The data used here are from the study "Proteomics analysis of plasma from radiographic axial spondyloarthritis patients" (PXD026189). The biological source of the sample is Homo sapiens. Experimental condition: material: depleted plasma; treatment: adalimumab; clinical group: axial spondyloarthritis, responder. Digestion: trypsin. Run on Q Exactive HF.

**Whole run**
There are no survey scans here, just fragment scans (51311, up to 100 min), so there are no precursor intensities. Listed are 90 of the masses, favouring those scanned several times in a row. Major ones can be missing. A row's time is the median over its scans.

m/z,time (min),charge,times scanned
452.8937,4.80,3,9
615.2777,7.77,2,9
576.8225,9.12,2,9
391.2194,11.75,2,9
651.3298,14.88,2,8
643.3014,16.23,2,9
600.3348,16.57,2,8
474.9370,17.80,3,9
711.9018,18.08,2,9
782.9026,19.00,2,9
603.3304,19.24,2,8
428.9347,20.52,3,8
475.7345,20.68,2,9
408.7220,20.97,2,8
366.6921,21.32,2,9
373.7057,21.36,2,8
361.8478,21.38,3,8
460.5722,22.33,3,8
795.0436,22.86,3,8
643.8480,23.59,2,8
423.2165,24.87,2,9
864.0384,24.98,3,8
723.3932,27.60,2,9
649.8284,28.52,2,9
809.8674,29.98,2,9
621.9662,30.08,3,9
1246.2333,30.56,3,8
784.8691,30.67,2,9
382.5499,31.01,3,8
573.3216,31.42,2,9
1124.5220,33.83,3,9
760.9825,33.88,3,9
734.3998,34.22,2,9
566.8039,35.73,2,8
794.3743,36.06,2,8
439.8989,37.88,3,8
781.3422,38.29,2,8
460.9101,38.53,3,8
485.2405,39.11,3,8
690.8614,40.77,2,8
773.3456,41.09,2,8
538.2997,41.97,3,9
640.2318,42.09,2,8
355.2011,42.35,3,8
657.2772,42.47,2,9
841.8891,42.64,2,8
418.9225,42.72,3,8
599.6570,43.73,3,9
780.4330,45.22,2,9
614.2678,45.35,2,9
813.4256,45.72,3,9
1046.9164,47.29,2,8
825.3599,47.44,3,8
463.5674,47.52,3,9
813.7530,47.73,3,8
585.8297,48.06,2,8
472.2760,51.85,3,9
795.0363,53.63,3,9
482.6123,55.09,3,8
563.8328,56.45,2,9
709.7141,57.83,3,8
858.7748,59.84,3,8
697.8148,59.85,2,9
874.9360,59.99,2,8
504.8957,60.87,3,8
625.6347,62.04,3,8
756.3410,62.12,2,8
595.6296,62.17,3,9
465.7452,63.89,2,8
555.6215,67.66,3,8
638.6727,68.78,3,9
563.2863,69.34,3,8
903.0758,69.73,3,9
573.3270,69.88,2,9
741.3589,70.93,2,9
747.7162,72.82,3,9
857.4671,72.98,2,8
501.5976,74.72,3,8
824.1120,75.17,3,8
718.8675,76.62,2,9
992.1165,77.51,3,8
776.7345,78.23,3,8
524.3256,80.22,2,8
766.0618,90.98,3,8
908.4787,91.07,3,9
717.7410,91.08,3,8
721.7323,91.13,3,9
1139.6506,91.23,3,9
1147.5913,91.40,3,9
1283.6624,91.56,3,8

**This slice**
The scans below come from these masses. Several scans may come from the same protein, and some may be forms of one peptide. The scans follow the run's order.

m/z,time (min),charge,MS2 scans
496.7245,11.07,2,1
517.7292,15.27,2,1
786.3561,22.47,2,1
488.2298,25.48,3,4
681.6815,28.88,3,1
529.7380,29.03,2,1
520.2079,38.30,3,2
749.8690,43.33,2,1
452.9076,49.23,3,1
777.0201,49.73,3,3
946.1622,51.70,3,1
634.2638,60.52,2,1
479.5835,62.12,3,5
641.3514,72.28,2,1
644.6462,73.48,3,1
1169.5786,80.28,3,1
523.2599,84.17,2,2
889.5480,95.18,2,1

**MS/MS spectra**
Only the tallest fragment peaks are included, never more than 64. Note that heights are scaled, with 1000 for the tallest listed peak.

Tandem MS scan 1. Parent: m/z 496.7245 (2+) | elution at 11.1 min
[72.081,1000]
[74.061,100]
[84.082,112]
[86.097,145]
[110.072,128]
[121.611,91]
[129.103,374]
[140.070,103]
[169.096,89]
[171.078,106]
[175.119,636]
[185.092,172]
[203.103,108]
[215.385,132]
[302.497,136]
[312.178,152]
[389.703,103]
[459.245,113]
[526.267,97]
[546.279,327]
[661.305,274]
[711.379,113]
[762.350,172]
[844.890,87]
Best match: ETTDSFHR
Posterior probability: 99%
Alternative assignments: none found
Source protein: Di-N-acetylchitobiase (CTBS, Q01459)
Fragment assignments:
* 175.119 = y1
* 312.178 = y2
* 459.245 = y3
* 546.279 = y4
* 661.305 = y5
* 762.350 = y6
* 203.103 = a2
* 74.061 = immonium T
* 110.072 = immonium H

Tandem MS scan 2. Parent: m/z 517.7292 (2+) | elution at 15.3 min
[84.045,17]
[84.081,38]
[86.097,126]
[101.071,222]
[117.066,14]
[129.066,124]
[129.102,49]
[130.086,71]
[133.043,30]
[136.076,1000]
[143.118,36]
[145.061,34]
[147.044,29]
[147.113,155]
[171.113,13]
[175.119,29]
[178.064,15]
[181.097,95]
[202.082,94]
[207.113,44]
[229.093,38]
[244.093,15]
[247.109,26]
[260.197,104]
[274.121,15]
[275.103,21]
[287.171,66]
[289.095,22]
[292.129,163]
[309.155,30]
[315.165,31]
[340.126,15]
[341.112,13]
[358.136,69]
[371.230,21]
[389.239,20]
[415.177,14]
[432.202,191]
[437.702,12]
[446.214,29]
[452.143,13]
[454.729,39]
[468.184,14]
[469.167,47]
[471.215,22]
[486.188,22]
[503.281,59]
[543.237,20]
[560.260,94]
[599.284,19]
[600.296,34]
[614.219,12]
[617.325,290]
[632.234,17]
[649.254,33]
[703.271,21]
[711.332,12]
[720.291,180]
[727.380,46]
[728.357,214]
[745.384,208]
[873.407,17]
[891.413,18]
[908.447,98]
Best match: SGGLC[+57.0215]QPC[+57.0215]R
Posterior probability: 99%
Alternative assignments: none found
Source protein: Properdin (CFP, P27918)
Fragment assignments:
* 175.119 = y1
* 432.202 = y3
* 560.260 = y4
* 720.291 = y5
* 145.061 = b2
* 202.082 = b3
* 315.165 = b4
* 415.177 = y3-NH3
* 543.237 = y4-NH3
* 703.271 = y5-NH3
* 117.066 = a2
* 287.171 = a4
* 84.045 = immonium Q-NH3
* 86.097 = immonium L/I
* 101.071 = immonium Q
* 133.043 = immonium C(cam)

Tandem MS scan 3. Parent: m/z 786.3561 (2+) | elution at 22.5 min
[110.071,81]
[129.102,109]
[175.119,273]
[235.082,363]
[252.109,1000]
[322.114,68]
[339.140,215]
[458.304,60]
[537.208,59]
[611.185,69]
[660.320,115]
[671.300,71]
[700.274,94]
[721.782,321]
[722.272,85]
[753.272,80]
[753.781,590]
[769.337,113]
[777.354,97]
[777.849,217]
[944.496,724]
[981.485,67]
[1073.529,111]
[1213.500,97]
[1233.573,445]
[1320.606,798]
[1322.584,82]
Best match: NHSC[+57.0215]EPC[+57.0215]QTLAVR
Posterior probability: 99%
Alternative assignments: none found
Source protein: Coagulation factor XII (F12, P00748)
Fragment assignments:
* 175.119 = y1
* 458.304 = y4
* 944.496 = y8
* 1073.529 = y9
* 1233.573 = y10
* 1320.606 = y11
* 252.109 = b2
* 339.140 = b3
* 235.082 = b2-NH3
* 322.114 = b3-NH3
* 611.185 = b5-NH3
* 777.354 = precursor-H2O++
* 777.849 = precursor-NH3++
* 110.071 = immonium H

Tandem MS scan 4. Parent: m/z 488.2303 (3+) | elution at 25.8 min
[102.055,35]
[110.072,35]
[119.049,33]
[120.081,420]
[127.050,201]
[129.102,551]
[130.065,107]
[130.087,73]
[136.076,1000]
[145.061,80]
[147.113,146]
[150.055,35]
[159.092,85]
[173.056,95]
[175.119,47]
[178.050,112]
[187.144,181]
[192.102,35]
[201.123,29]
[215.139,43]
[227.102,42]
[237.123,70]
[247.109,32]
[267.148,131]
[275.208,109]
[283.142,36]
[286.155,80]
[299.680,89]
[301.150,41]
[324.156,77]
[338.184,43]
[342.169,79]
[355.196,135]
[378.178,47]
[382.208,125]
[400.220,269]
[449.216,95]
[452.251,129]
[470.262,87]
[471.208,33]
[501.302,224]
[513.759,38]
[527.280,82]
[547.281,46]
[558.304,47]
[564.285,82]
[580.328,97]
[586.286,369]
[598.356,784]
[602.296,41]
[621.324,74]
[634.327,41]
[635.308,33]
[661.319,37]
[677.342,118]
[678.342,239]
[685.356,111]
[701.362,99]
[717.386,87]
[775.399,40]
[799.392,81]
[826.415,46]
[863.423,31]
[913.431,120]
Best match: GDYTLNNVHAC[+57.0215]AK
Posterior probability: 99%
Alternative assignments: none found
Source protein: Complement component C8 beta chain (C8B, P07358)
Fragment assignments:
* 147.113 = y1
* 378.178 = y3
* 449.216 = y4
* 586.286 = y5
* 685.356 = y6
* 799.392 = y7
* 913.431 = y8
* 513.759 = y9++
* 564.285 = y10++
* 173.056 = b2
* 129.102 = y1-H2O
* 130.087 = y1-NH3
* 201.123 = y2-NH3
* 145.061 = a2
* 110.072 = immonium H
* 136.076 = immonium Y

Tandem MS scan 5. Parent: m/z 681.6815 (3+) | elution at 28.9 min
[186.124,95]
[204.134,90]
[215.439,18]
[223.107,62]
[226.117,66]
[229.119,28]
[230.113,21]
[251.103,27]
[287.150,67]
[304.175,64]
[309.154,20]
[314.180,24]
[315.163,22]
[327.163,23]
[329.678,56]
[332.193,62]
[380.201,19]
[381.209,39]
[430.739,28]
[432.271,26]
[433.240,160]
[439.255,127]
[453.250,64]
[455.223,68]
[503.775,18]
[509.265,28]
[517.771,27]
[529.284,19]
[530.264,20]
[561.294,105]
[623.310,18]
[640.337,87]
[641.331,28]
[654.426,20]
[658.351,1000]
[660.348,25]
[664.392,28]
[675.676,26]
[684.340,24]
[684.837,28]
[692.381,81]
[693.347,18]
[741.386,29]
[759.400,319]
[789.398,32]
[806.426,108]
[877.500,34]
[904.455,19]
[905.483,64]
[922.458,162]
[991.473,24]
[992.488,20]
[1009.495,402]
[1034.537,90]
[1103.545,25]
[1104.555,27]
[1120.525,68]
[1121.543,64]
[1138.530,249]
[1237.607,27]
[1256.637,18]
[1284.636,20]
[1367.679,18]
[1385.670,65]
Best match: FRKPYNVESYTPQTQGK
Posterior probability: 99%
Alternative assignments: none found
Source protein: Complement component C8 beta chain (C8B, P07358)
Fragment assignments:
* 204.134 = y2
* 332.193 = y3
* 433.240 = y4
* 561.294 = y5
* 658.351 = y6
* 329.678 = y6++
* 759.400 = y7
* 380.201 = y7++
* 922.458 = y8
* 1009.495 = y9
* 1138.530 = y10
* 1237.607 = y11
* 304.175 = b2
* 432.271 = b3
* 692.381 = b5
* 806.426 = b6
* 905.483 = b7
* 453.250 = b7++
* 1034.537 = b8
* 517.771 = b8++
* 1284.636 = b10
* 1385.670 = b11
* 693.347 = b11++
* 186.124 = y2-H2O
* 314.180 = y3-H2O
* 315.163 = y3-NH3
* 640.337 = y6-H2O
* 641.331 = y6-NH3
* 741.386 = y7-H2O
* 904.455 = y8-H2O
* 991.473 = y9-H2O
* 992.488 = y9-NH3
* 1120.525 = y10-H2O
* 287.150 = b2-NH3
* 789.398 = b6-NH3
* 509.265 = b8-NH3++
* 1103.545 = b9-H2O
* 1104.555 = b9-NH3
* 1367.679 = b11-H2O
* 684.340 = b11-H2O++
* 684.837 = b11-NH3++
* 664.392 = a5
* 877.500 = a7
* 1256.637 = a10
* 675.676 = precursor-H2O+++
* 223.107 = internal-SY-CO
* 226.117 = internal-PQ
* 229.119 = internal-VE
* 230.113 = internal-QT
* 251.103 = internal-SY
* 309.154 = internal-TPQ-H2O
* 327.163 = internal-TPQ
* 455.223 = internal-PQTQ

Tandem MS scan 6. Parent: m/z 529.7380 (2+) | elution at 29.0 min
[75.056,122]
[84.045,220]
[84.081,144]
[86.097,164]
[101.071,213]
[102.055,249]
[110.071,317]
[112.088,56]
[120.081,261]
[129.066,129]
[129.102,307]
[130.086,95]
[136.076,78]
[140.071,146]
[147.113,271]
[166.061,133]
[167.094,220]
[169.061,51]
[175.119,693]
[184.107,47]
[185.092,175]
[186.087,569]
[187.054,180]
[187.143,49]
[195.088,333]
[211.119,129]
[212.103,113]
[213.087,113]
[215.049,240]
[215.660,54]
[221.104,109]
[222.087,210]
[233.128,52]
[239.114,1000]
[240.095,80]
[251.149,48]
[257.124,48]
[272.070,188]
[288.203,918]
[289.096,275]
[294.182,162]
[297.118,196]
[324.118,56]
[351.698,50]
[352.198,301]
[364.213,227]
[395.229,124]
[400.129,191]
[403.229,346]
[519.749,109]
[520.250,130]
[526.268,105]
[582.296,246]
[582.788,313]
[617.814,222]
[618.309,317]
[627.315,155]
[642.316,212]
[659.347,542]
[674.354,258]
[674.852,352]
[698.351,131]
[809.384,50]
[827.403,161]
Best match: C[+39.9949]AGQQQDIR
Posterior probability: 75%
Alternative assignments: none found
Source protein: Properdin (CFP, P27918), if the peptide is right
Fragment assignments:
* 175.119 = y1
* 288.203 = y2
* 403.229 = y3
* 659.347 = y5
* 215.049 = b2
* 272.070 = b3
* 400.129 = b4
* 642.316 = y5-NH3
* 827.403 = y7-NH3
* 187.054 = a2
* 257.124 = internal-AGQ
* 84.045 = immonium Q-NH3
* 86.097 = immonium L/I
* 101.071 = immonium Q
* 112.088 = immonium R-NH3

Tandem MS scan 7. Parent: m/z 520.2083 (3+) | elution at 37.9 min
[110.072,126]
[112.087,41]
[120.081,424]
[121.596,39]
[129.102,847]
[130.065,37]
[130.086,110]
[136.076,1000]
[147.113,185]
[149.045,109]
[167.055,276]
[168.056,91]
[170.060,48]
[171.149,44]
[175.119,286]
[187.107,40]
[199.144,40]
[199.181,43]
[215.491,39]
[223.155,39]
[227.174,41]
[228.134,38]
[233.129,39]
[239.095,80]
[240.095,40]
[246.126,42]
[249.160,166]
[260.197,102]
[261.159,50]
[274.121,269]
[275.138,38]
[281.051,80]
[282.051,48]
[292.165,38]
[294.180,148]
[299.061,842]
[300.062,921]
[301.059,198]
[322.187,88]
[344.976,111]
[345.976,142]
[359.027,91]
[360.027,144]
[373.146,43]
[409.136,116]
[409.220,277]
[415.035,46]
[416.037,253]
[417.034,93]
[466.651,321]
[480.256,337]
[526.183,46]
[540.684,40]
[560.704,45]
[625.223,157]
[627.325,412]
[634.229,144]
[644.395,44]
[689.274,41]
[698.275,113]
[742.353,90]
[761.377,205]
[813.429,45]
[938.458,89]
Best match: YKEENDDFASFR, carrying a calcium ion in place of two protons (+37.947 Da) at an undetermined site
Posterior probability: 90%
Alternative assignments: none found
Source protein: Histidine-rich glycoprotein (HRG, P04196)
Fragment assignments:
* 175.119 = y1
* 322.187 = y2
* 409.220 = y3
* 480.256 = y4
* 627.325 = y5
* 742.353 = y6
* 634.229 = y10++
* 698.275 = y11++
* 292.165 = b2
* 409.136 = b6++
* 466.651 = b7++
* 560.704 = y9-H2O++
* 625.223 = y10-H2O++
* 689.274 = y11-H2O++
* 275.138 = b2-NH3
* 112.087 = immonium R-NH3
* 120.081 = immonium F
* 136.076 = immonium Y

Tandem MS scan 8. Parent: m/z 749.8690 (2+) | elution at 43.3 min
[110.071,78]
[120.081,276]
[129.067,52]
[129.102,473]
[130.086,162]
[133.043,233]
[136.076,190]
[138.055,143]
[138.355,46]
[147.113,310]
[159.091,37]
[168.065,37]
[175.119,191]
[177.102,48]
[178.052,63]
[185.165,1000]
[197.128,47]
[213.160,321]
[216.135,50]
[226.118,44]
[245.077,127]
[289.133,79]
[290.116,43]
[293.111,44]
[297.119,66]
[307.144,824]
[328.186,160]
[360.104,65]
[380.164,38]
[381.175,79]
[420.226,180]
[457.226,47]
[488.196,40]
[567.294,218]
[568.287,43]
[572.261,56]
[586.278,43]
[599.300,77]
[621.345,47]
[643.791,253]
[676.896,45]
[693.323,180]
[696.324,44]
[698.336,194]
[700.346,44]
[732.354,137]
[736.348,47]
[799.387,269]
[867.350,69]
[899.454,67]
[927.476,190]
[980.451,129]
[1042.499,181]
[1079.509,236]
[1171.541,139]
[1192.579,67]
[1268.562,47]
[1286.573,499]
Best match: LVDQ[+0.9840]DKTMFIC[+57.0215]K
Posterior probability: 99%
Alternative assignments: none found
Source protein: Complement factor I (CFI, P05156)
Fragment assignments:
* 147.113 = y1
* 307.144 = y2
* 420.226 = y3
* 567.294 = y4
* 698.336 = y5
* 799.387 = y6
* 927.476 = y7
* 1042.499 = y8
* 1171.541 = y9
* 586.278 = y9++
* 1286.573 = y10
* 643.791 = y10++
* 693.323 = y11++
* 213.160 = b2
* 328.186 = b3
* 457.226 = b4
* 572.261 = b5
* 700.346 = b6
* 1079.509 = b9
* 1192.579 = b10
* 129.102 = y1-H2O
* 130.086 = y1-NH3
* 289.133 = y2-H2O
* 290.116 = y2-NH3
* 1268.562 = y10-H2O
* 185.165 = a2
* 245.077 = internal-DQ[+0.9840]
* 360.104 = internal-DQ[+0.9840]D
* 380.164 = internal-TMF
* 488.196 = internal-DQ[+0.9840]DK
* 120.081 = immonium F
* 133.043 = immonium C(cam)

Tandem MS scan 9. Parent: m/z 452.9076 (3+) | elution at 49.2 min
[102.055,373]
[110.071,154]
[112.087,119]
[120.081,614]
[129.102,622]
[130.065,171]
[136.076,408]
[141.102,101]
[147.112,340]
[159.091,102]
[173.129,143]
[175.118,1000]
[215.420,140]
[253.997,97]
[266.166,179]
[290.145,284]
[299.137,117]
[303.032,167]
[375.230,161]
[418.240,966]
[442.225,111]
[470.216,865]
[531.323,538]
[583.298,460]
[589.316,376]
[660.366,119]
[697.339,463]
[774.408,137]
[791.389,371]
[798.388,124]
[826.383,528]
Best match: C[+39.9949]RGILNEIKDR
Posterior probability: 70%
Alternative assignments: none found
Source protein: Complement component C8 beta chain (C8B, P07358), if the peptide is right
Fragment assignments:
* 175.118 = y1
* 290.145 = y2
* 418.240 = y3
* 531.323 = y4
* 266.166 = y4++
* 660.366 = y5
* 774.408 = y6
* 470.216 = b4
* 583.298 = b5
* 697.339 = b6
* 826.383 = b7
* 442.225 = a4
* 798.388 = a7
* 102.055 = immonium E
* 112.087 = immonium R-NH3

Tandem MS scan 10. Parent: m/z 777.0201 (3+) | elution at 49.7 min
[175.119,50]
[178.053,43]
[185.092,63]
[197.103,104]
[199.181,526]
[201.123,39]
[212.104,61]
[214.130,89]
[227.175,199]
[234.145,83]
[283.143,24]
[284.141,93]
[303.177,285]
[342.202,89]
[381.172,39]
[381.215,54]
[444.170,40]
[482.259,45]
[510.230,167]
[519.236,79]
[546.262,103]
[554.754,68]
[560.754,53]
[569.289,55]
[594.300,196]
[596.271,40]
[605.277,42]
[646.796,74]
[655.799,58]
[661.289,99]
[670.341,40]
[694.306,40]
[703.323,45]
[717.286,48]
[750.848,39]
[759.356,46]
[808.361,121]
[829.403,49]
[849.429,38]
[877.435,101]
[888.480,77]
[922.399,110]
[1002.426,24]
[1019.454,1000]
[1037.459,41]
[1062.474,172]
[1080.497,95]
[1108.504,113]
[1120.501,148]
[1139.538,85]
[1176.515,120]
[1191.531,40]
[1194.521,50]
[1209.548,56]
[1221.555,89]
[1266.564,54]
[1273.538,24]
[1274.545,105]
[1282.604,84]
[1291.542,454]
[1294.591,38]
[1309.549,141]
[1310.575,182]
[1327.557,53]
Best match: GRPGPQ[+0.9840]PWC[+57.0215]ATTPNFDQDQR
Posterior probability: 95%
Alternative assignments: none found
Source protein: Coagulation factor XII (F12, P00748)
Fragment assignments:
* 175.119 = y1
* 303.177 = y2
* 546.262 = y4
* 661.289 = y5
* 808.361 = y6
* 922.399 = y7
* 1019.454 = y8
* 510.230 = y8++
* 1120.501 = y9
* 560.754 = y9++
* 1221.555 = y10
* 646.796 = y11++
* 214.130 = b2
* 594.300 = b6
* 877.435 = b8
* 1037.459 = b9
* 519.236 = b9++
* 1108.504 = b10
* 554.754 = b10++
* 1209.548 = b11
* 605.277 = b11++
* 655.799 = b12++
* 1002.426 = y8-NH3
* 197.103 = b2-NH3
* 1191.531 = b11-H2O
* 596.271 = b11-H2O++
* 1080.497 = a10
* 212.104 = internal-PN
* 284.141 = internal-PW
* 444.170 = internal-PWC[+57.0215]
* 717.286 = internal-PNFDQD

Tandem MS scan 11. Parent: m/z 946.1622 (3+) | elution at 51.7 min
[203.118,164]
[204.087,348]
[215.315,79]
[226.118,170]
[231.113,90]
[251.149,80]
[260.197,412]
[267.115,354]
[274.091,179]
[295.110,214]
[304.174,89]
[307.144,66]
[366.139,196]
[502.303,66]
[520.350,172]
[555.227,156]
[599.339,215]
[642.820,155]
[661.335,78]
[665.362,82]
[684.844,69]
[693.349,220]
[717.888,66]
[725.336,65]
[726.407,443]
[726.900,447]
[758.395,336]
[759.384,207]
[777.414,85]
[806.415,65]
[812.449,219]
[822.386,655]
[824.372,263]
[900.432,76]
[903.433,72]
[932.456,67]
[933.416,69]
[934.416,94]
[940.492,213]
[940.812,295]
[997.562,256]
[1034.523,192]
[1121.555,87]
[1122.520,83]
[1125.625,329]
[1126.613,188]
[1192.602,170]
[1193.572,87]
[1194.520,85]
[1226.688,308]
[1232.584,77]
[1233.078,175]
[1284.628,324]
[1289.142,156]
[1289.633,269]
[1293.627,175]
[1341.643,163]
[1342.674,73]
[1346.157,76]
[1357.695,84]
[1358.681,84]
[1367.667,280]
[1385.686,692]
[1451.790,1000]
Compared with scan 5, the neutral mass is about 793.44 Da heavier. The peaks in common include scan 5's b2, b6, b8, b10, b11 and b11++. Moved by the same mass, divided by the ion's charge: that scan's y2 to 997.562 (y8 here), y3 to 1125.625 (y9 here), y4 to 1226.688 (y10 here), y6 to 1451.790 (y12 here), y6++ to 726.407 (y12++ here).
Best match: FRKPYNVESYTPQTQGKYEFILK
Posterior probability: 99%
Alternative assignments: none found
Source protein: Complement component C8 beta chain (C8B, P07358)
Fragment assignments:
* 260.197 = y2
* 520.350 = y4
* 812.449 = y6
* 997.562 = y8
* 1125.625 = y9
* 1226.688 = y10
* 1451.790 = y12
* 726.407 = y12++
* 304.174 = b2
* 806.415 = b6
* 1034.523 = b8
* 1121.555 = b9
* 1284.628 = b10
* 642.820 = b10++
* 1385.686 = b11
* 693.349 = b11++
* 1232.584 = b20++
* 1289.142 = b21++
* 717.888 = y12-NH3++
* 1367.667 = b11-H2O
* 684.844 = b11-NH3++
* 940.492 = precursor-NH3+++
* 226.118 = internal-PQ
* 1233.078 = b20++ M+1
* 1289.633 = b21++ M+1

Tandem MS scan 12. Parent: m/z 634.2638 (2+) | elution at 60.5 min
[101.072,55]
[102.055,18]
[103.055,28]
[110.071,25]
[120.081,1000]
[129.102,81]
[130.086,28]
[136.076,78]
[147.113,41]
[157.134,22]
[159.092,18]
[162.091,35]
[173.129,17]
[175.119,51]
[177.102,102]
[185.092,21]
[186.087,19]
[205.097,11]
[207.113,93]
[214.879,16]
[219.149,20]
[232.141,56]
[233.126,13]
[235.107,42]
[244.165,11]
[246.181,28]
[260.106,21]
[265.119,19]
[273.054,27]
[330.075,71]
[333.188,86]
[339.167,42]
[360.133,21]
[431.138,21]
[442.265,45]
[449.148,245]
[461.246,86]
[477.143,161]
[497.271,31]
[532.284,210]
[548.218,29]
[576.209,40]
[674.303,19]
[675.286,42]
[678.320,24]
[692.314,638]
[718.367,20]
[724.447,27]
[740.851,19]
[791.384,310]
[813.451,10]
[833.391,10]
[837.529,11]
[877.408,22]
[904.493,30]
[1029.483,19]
Best match: C[+39.9949]EGFVC[+57.0215]AQTGR
Posterior probability: 75%
Alternative assignments: none found
Source protein: Complement component C8 beta chain (C8B, P07358), if the peptide is right
Fragment assignments:
* 175.119 = y1
* 232.141 = y2
* 333.188 = y3
* 461.246 = y4
* 532.284 = y5
* 692.314 = y6
* 791.384 = y7
* 273.054 = b2
* 330.075 = b3
* 477.143 = b4
* 576.209 = b5
* 674.303 = y6-H2O
* 675.286 = y6-NH3
* 449.148 = a4
* 548.218 = a5
* 177.102 = internal-GF-CO
* 205.097 = internal-GF
* 260.106 = internal-VC[+57.0215]
* 360.133 = internal-C[+57.0215]AQ
* 101.072 = immonium Q
* 102.055 = immonium E
* 120.081 = immonium F

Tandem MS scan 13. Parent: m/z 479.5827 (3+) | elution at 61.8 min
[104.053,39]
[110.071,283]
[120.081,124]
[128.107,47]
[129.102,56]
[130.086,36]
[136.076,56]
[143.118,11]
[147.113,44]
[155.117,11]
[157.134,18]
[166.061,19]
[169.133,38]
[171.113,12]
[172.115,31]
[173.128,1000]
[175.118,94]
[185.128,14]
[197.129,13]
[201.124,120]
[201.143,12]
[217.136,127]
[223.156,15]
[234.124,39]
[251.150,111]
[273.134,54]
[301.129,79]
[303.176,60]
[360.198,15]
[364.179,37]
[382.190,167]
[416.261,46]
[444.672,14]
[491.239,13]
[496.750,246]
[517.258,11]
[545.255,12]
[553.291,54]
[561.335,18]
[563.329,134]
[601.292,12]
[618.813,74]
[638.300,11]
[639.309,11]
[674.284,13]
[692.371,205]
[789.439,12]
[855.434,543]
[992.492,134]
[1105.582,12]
Best match: SLMLHYEFLQR
Posterior probability: 99%
Alternative assignments: none found
Source protein: Complement component C8 beta chain (C8B, P07358)
Fragment assignments:
* 175.118 = y1
* 303.176 = y2
* 416.261 = y3
* 563.329 = y4
* 692.371 = y5
* 855.434 = y6
* 992.492 = y7
* 496.750 = y7++
* 1105.582 = y8
* 553.291 = y8++
* 618.813 = y9++
* 201.124 = b2
* 364.179 = b6-H2O++
* 173.128 = a2
* 223.156 = internal-LH-CO
* 251.150 = internal-LH
* 273.134 = internal-HY-CO
* 301.129 = internal-HY
* 382.190 = internal-MLH
* 545.255 = internal-MLHY
* 104.053 = immonium M
* 110.071 = immonium H
* 120.081 = immonium F
* 136.076 = immonium Y

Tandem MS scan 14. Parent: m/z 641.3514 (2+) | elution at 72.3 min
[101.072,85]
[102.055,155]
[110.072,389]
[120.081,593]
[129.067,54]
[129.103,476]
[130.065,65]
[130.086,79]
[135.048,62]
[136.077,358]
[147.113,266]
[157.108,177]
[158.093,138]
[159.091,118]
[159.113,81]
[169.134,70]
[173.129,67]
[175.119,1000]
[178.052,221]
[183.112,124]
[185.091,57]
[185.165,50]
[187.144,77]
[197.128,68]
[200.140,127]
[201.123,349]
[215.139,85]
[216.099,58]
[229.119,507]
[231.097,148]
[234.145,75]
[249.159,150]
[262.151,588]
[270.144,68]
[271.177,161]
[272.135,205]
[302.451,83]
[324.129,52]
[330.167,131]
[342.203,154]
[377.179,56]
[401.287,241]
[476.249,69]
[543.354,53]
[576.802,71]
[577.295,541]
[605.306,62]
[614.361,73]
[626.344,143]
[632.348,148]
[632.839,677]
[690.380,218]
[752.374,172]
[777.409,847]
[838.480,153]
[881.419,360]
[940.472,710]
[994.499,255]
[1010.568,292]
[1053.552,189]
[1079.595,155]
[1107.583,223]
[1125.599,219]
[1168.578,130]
Best match: RDGYLFQ[+0.9840]LLR
Posterior probability: 99%
Alternative assignments: none found
Source protein: Histidine-rich glycoprotein (HRG, P04196)
Fragment assignments:
* 175.119 = y1
* 401.287 = y3
* 1010.568 = y8
* 1125.599 = y9
* 272.135 = b2
* 605.306 = b5
* 752.374 = b6
* 881.419 = b7
* 994.499 = b8
* 1107.583 = b9
* 157.108 = y1-H2O
* 158.093 = y1-NH3
* 271.177 = y2-NH3
* 1079.595 = a9
* 632.348 = precursor-H2O++
* 632.839 = precursor-NH3++
* 120.081 = immonium F
* 136.077 = immonium Y

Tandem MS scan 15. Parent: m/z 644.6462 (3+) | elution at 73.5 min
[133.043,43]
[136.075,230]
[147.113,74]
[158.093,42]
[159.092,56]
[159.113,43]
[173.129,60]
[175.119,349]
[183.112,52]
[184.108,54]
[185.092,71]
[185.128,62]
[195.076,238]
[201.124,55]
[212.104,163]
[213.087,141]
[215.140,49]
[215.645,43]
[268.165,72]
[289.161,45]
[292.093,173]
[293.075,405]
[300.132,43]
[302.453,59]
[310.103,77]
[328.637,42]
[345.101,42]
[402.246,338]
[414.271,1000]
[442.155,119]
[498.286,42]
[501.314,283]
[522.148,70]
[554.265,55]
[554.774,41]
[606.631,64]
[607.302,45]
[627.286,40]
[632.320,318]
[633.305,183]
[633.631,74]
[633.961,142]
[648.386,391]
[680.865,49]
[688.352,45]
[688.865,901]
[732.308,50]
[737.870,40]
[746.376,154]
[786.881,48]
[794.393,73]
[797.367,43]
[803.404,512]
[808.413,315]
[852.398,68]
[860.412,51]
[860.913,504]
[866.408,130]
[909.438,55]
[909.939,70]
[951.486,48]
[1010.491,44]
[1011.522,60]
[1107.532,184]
Best match: NPDNDIRPW[+15.9949]C[+57.0215]FVLNR
Posterior probability: 90%
Alternative assignments: none found
Source protein: Coagulation factor XII (F12, P00748)
Fragment assignments:
* 175.119 = y1
* 289.161 = y2
* 402.246 = y3
* 501.314 = y4
* 648.386 = y5
* 808.413 = y6
* 1010.491 = y7
* 1107.532 = y8
* 554.265 = y8++
* 632.320 = y9++
* 688.865 = y10++
* 746.376 = y11++
* 803.404 = y12++
* 860.913 = y13++
* 909.438 = y14++
* 606.631 = y14+++
* 212.104 = b2
* 158.093 = y1-NH3
* 737.870 = y11-NH3++
* 794.393 = y12-H2O++
* 852.398 = y13-NH3++
* 195.076 = b2-NH3
* 310.103 = b3-NH3
* 184.108 = a2
* 185.092 = internal-PD-CO
* 213.087 = internal-PD
* 300.132 = internal-PW[+15.9949]
* 345.101 = internal-DND
* 442.155 = internal-PDND
* 133.043 = immonium C(cam)
* 159.092 = immonium W
* 909.939 = y14++ M+1

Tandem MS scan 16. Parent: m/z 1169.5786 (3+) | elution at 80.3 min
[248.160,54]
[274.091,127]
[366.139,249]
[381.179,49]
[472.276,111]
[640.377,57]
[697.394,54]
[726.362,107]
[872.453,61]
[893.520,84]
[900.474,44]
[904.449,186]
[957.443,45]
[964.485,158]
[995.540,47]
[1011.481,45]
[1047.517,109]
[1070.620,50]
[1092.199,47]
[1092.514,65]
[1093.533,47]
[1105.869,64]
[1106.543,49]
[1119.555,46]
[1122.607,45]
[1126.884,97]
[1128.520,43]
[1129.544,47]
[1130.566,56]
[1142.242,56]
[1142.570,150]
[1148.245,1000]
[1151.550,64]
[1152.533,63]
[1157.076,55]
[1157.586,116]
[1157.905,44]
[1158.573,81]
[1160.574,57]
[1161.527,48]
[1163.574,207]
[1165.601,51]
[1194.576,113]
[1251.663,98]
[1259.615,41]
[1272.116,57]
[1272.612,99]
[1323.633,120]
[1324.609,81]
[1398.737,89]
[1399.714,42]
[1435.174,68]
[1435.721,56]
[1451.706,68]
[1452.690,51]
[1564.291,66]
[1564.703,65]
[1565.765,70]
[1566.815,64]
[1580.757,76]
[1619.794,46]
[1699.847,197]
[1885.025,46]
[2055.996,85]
Best match: MHMNDGRVVSNFILQ[+0.9840]ALQGEPLTVYGSGSQTR
Posterior probability: 15%
Alternative assignments: MHMNDGRVVSN[+0.9840]FILQALQGEPLTVYGSGSQTR (10%); MHMN[+0.9840]DGRVVSNFILQALQGEPLTVYGSGSQTR (10%); MHMNDGRVVSNFILQALQ[+0.9840]GEPLTVYGSGSQTR (5%)
Same sequence; the site is what is uncertain.
Source protein: UDP-glucuronic acid decarboxylase 1 (UXS1, Q8NBZ7), if the peptide is right
Fragment assignments (top candidate):
* 1451.706 = y14
* 726.362 = y14++
* 1619.794 = y30++
* 964.485 = b17++
* 2055.996 = b18
* 1151.550 = y11-NH3
* 1163.574 = precursor-H2O+++

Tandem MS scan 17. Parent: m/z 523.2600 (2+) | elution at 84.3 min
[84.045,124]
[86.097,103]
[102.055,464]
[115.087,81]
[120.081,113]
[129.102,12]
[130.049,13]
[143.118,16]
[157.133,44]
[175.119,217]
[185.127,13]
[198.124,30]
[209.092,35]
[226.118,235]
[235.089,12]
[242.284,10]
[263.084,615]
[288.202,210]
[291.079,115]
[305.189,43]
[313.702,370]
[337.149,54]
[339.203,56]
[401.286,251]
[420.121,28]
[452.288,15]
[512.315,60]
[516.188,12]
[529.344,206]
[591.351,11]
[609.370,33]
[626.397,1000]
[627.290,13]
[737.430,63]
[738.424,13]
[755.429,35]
Best match: none found

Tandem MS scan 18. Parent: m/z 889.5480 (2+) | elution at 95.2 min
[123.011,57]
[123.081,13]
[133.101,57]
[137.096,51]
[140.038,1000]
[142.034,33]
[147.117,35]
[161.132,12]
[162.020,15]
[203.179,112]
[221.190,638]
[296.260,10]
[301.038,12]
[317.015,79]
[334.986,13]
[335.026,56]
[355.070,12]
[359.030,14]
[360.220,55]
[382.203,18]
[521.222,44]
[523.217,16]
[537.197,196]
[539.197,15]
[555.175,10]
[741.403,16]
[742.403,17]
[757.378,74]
Best match: unknown

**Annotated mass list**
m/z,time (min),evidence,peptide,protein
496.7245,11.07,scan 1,ETTDSFHR,CTBS
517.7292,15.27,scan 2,SGGLC[+57.0215]QPC[+57.0215]R,CFP
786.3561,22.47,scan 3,NHSC[+57.0215]EPC[+57.0215]QTLAVR,F12
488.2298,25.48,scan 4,GDYTLNNVHAC[+57.0215]AK,C8B
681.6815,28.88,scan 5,FRKPYNVESYTPQTQGK,C8B
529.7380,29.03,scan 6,C[+39.9949]AGQQQDIR (uncertain),"CFP, if the peptide is right"
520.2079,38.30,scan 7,YKEENDDFASFR + a calcium ion in place of two protons (+37.947 Da) (site open),HRG
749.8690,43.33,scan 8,LVDQ[+0.9840]DKTMFIC[+57.0215]K,CFI
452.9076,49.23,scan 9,C[+39.9949]RGILNEIKDR (uncertain),"C8B, if the peptide is right"
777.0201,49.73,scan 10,GRPGPQ[+0.9840]PWC[+57.0215]ATTPNFDQDQR,F12
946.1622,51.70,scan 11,FRKPYNVESYTPQTQGKYEFILK,C8B
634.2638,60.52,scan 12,C[+39.9949]EGFVC[+57.0215]AQTGR (uncertain),"C8B, if the peptide is right"
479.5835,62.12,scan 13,SLMLHYEFLQR,C8B
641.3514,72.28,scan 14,RDGYLFQ[+0.9840]LLR,HRG
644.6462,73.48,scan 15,NPDNDIRPW[+15.9949]C[+57.0215]FVLNR,F12
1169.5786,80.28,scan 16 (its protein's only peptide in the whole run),MHMNDGRVVSNFILQ[+0.9840]ALQGEPLTVYGSGSQTR (only a guess),"UXS1, if the peptide is right (rests on one peptide)"
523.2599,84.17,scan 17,unassigned,-
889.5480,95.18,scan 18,unassigned,-

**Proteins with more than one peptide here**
- Scans 3, 10 and 15: 3 peptides of Coagulation factor XII (F12, P00748). These scans cover residues 65-84, 268-282 and 433-445 of its 615 residues.
- Scans 4, 5, 11 and 13: 4 peptides of Complement component C8 beta chain (C8B, P07358). These scans cover residues 210-232, 310-320 and 368-380 of its 591 residues. Scans 9 and 12 may belong here too.
- Scans 7 and 14: 2 peptides of Histidine-rich glycoprotein (HRG, P04196). These scans cover residues 43-52 and 165-176 of its 525 residues.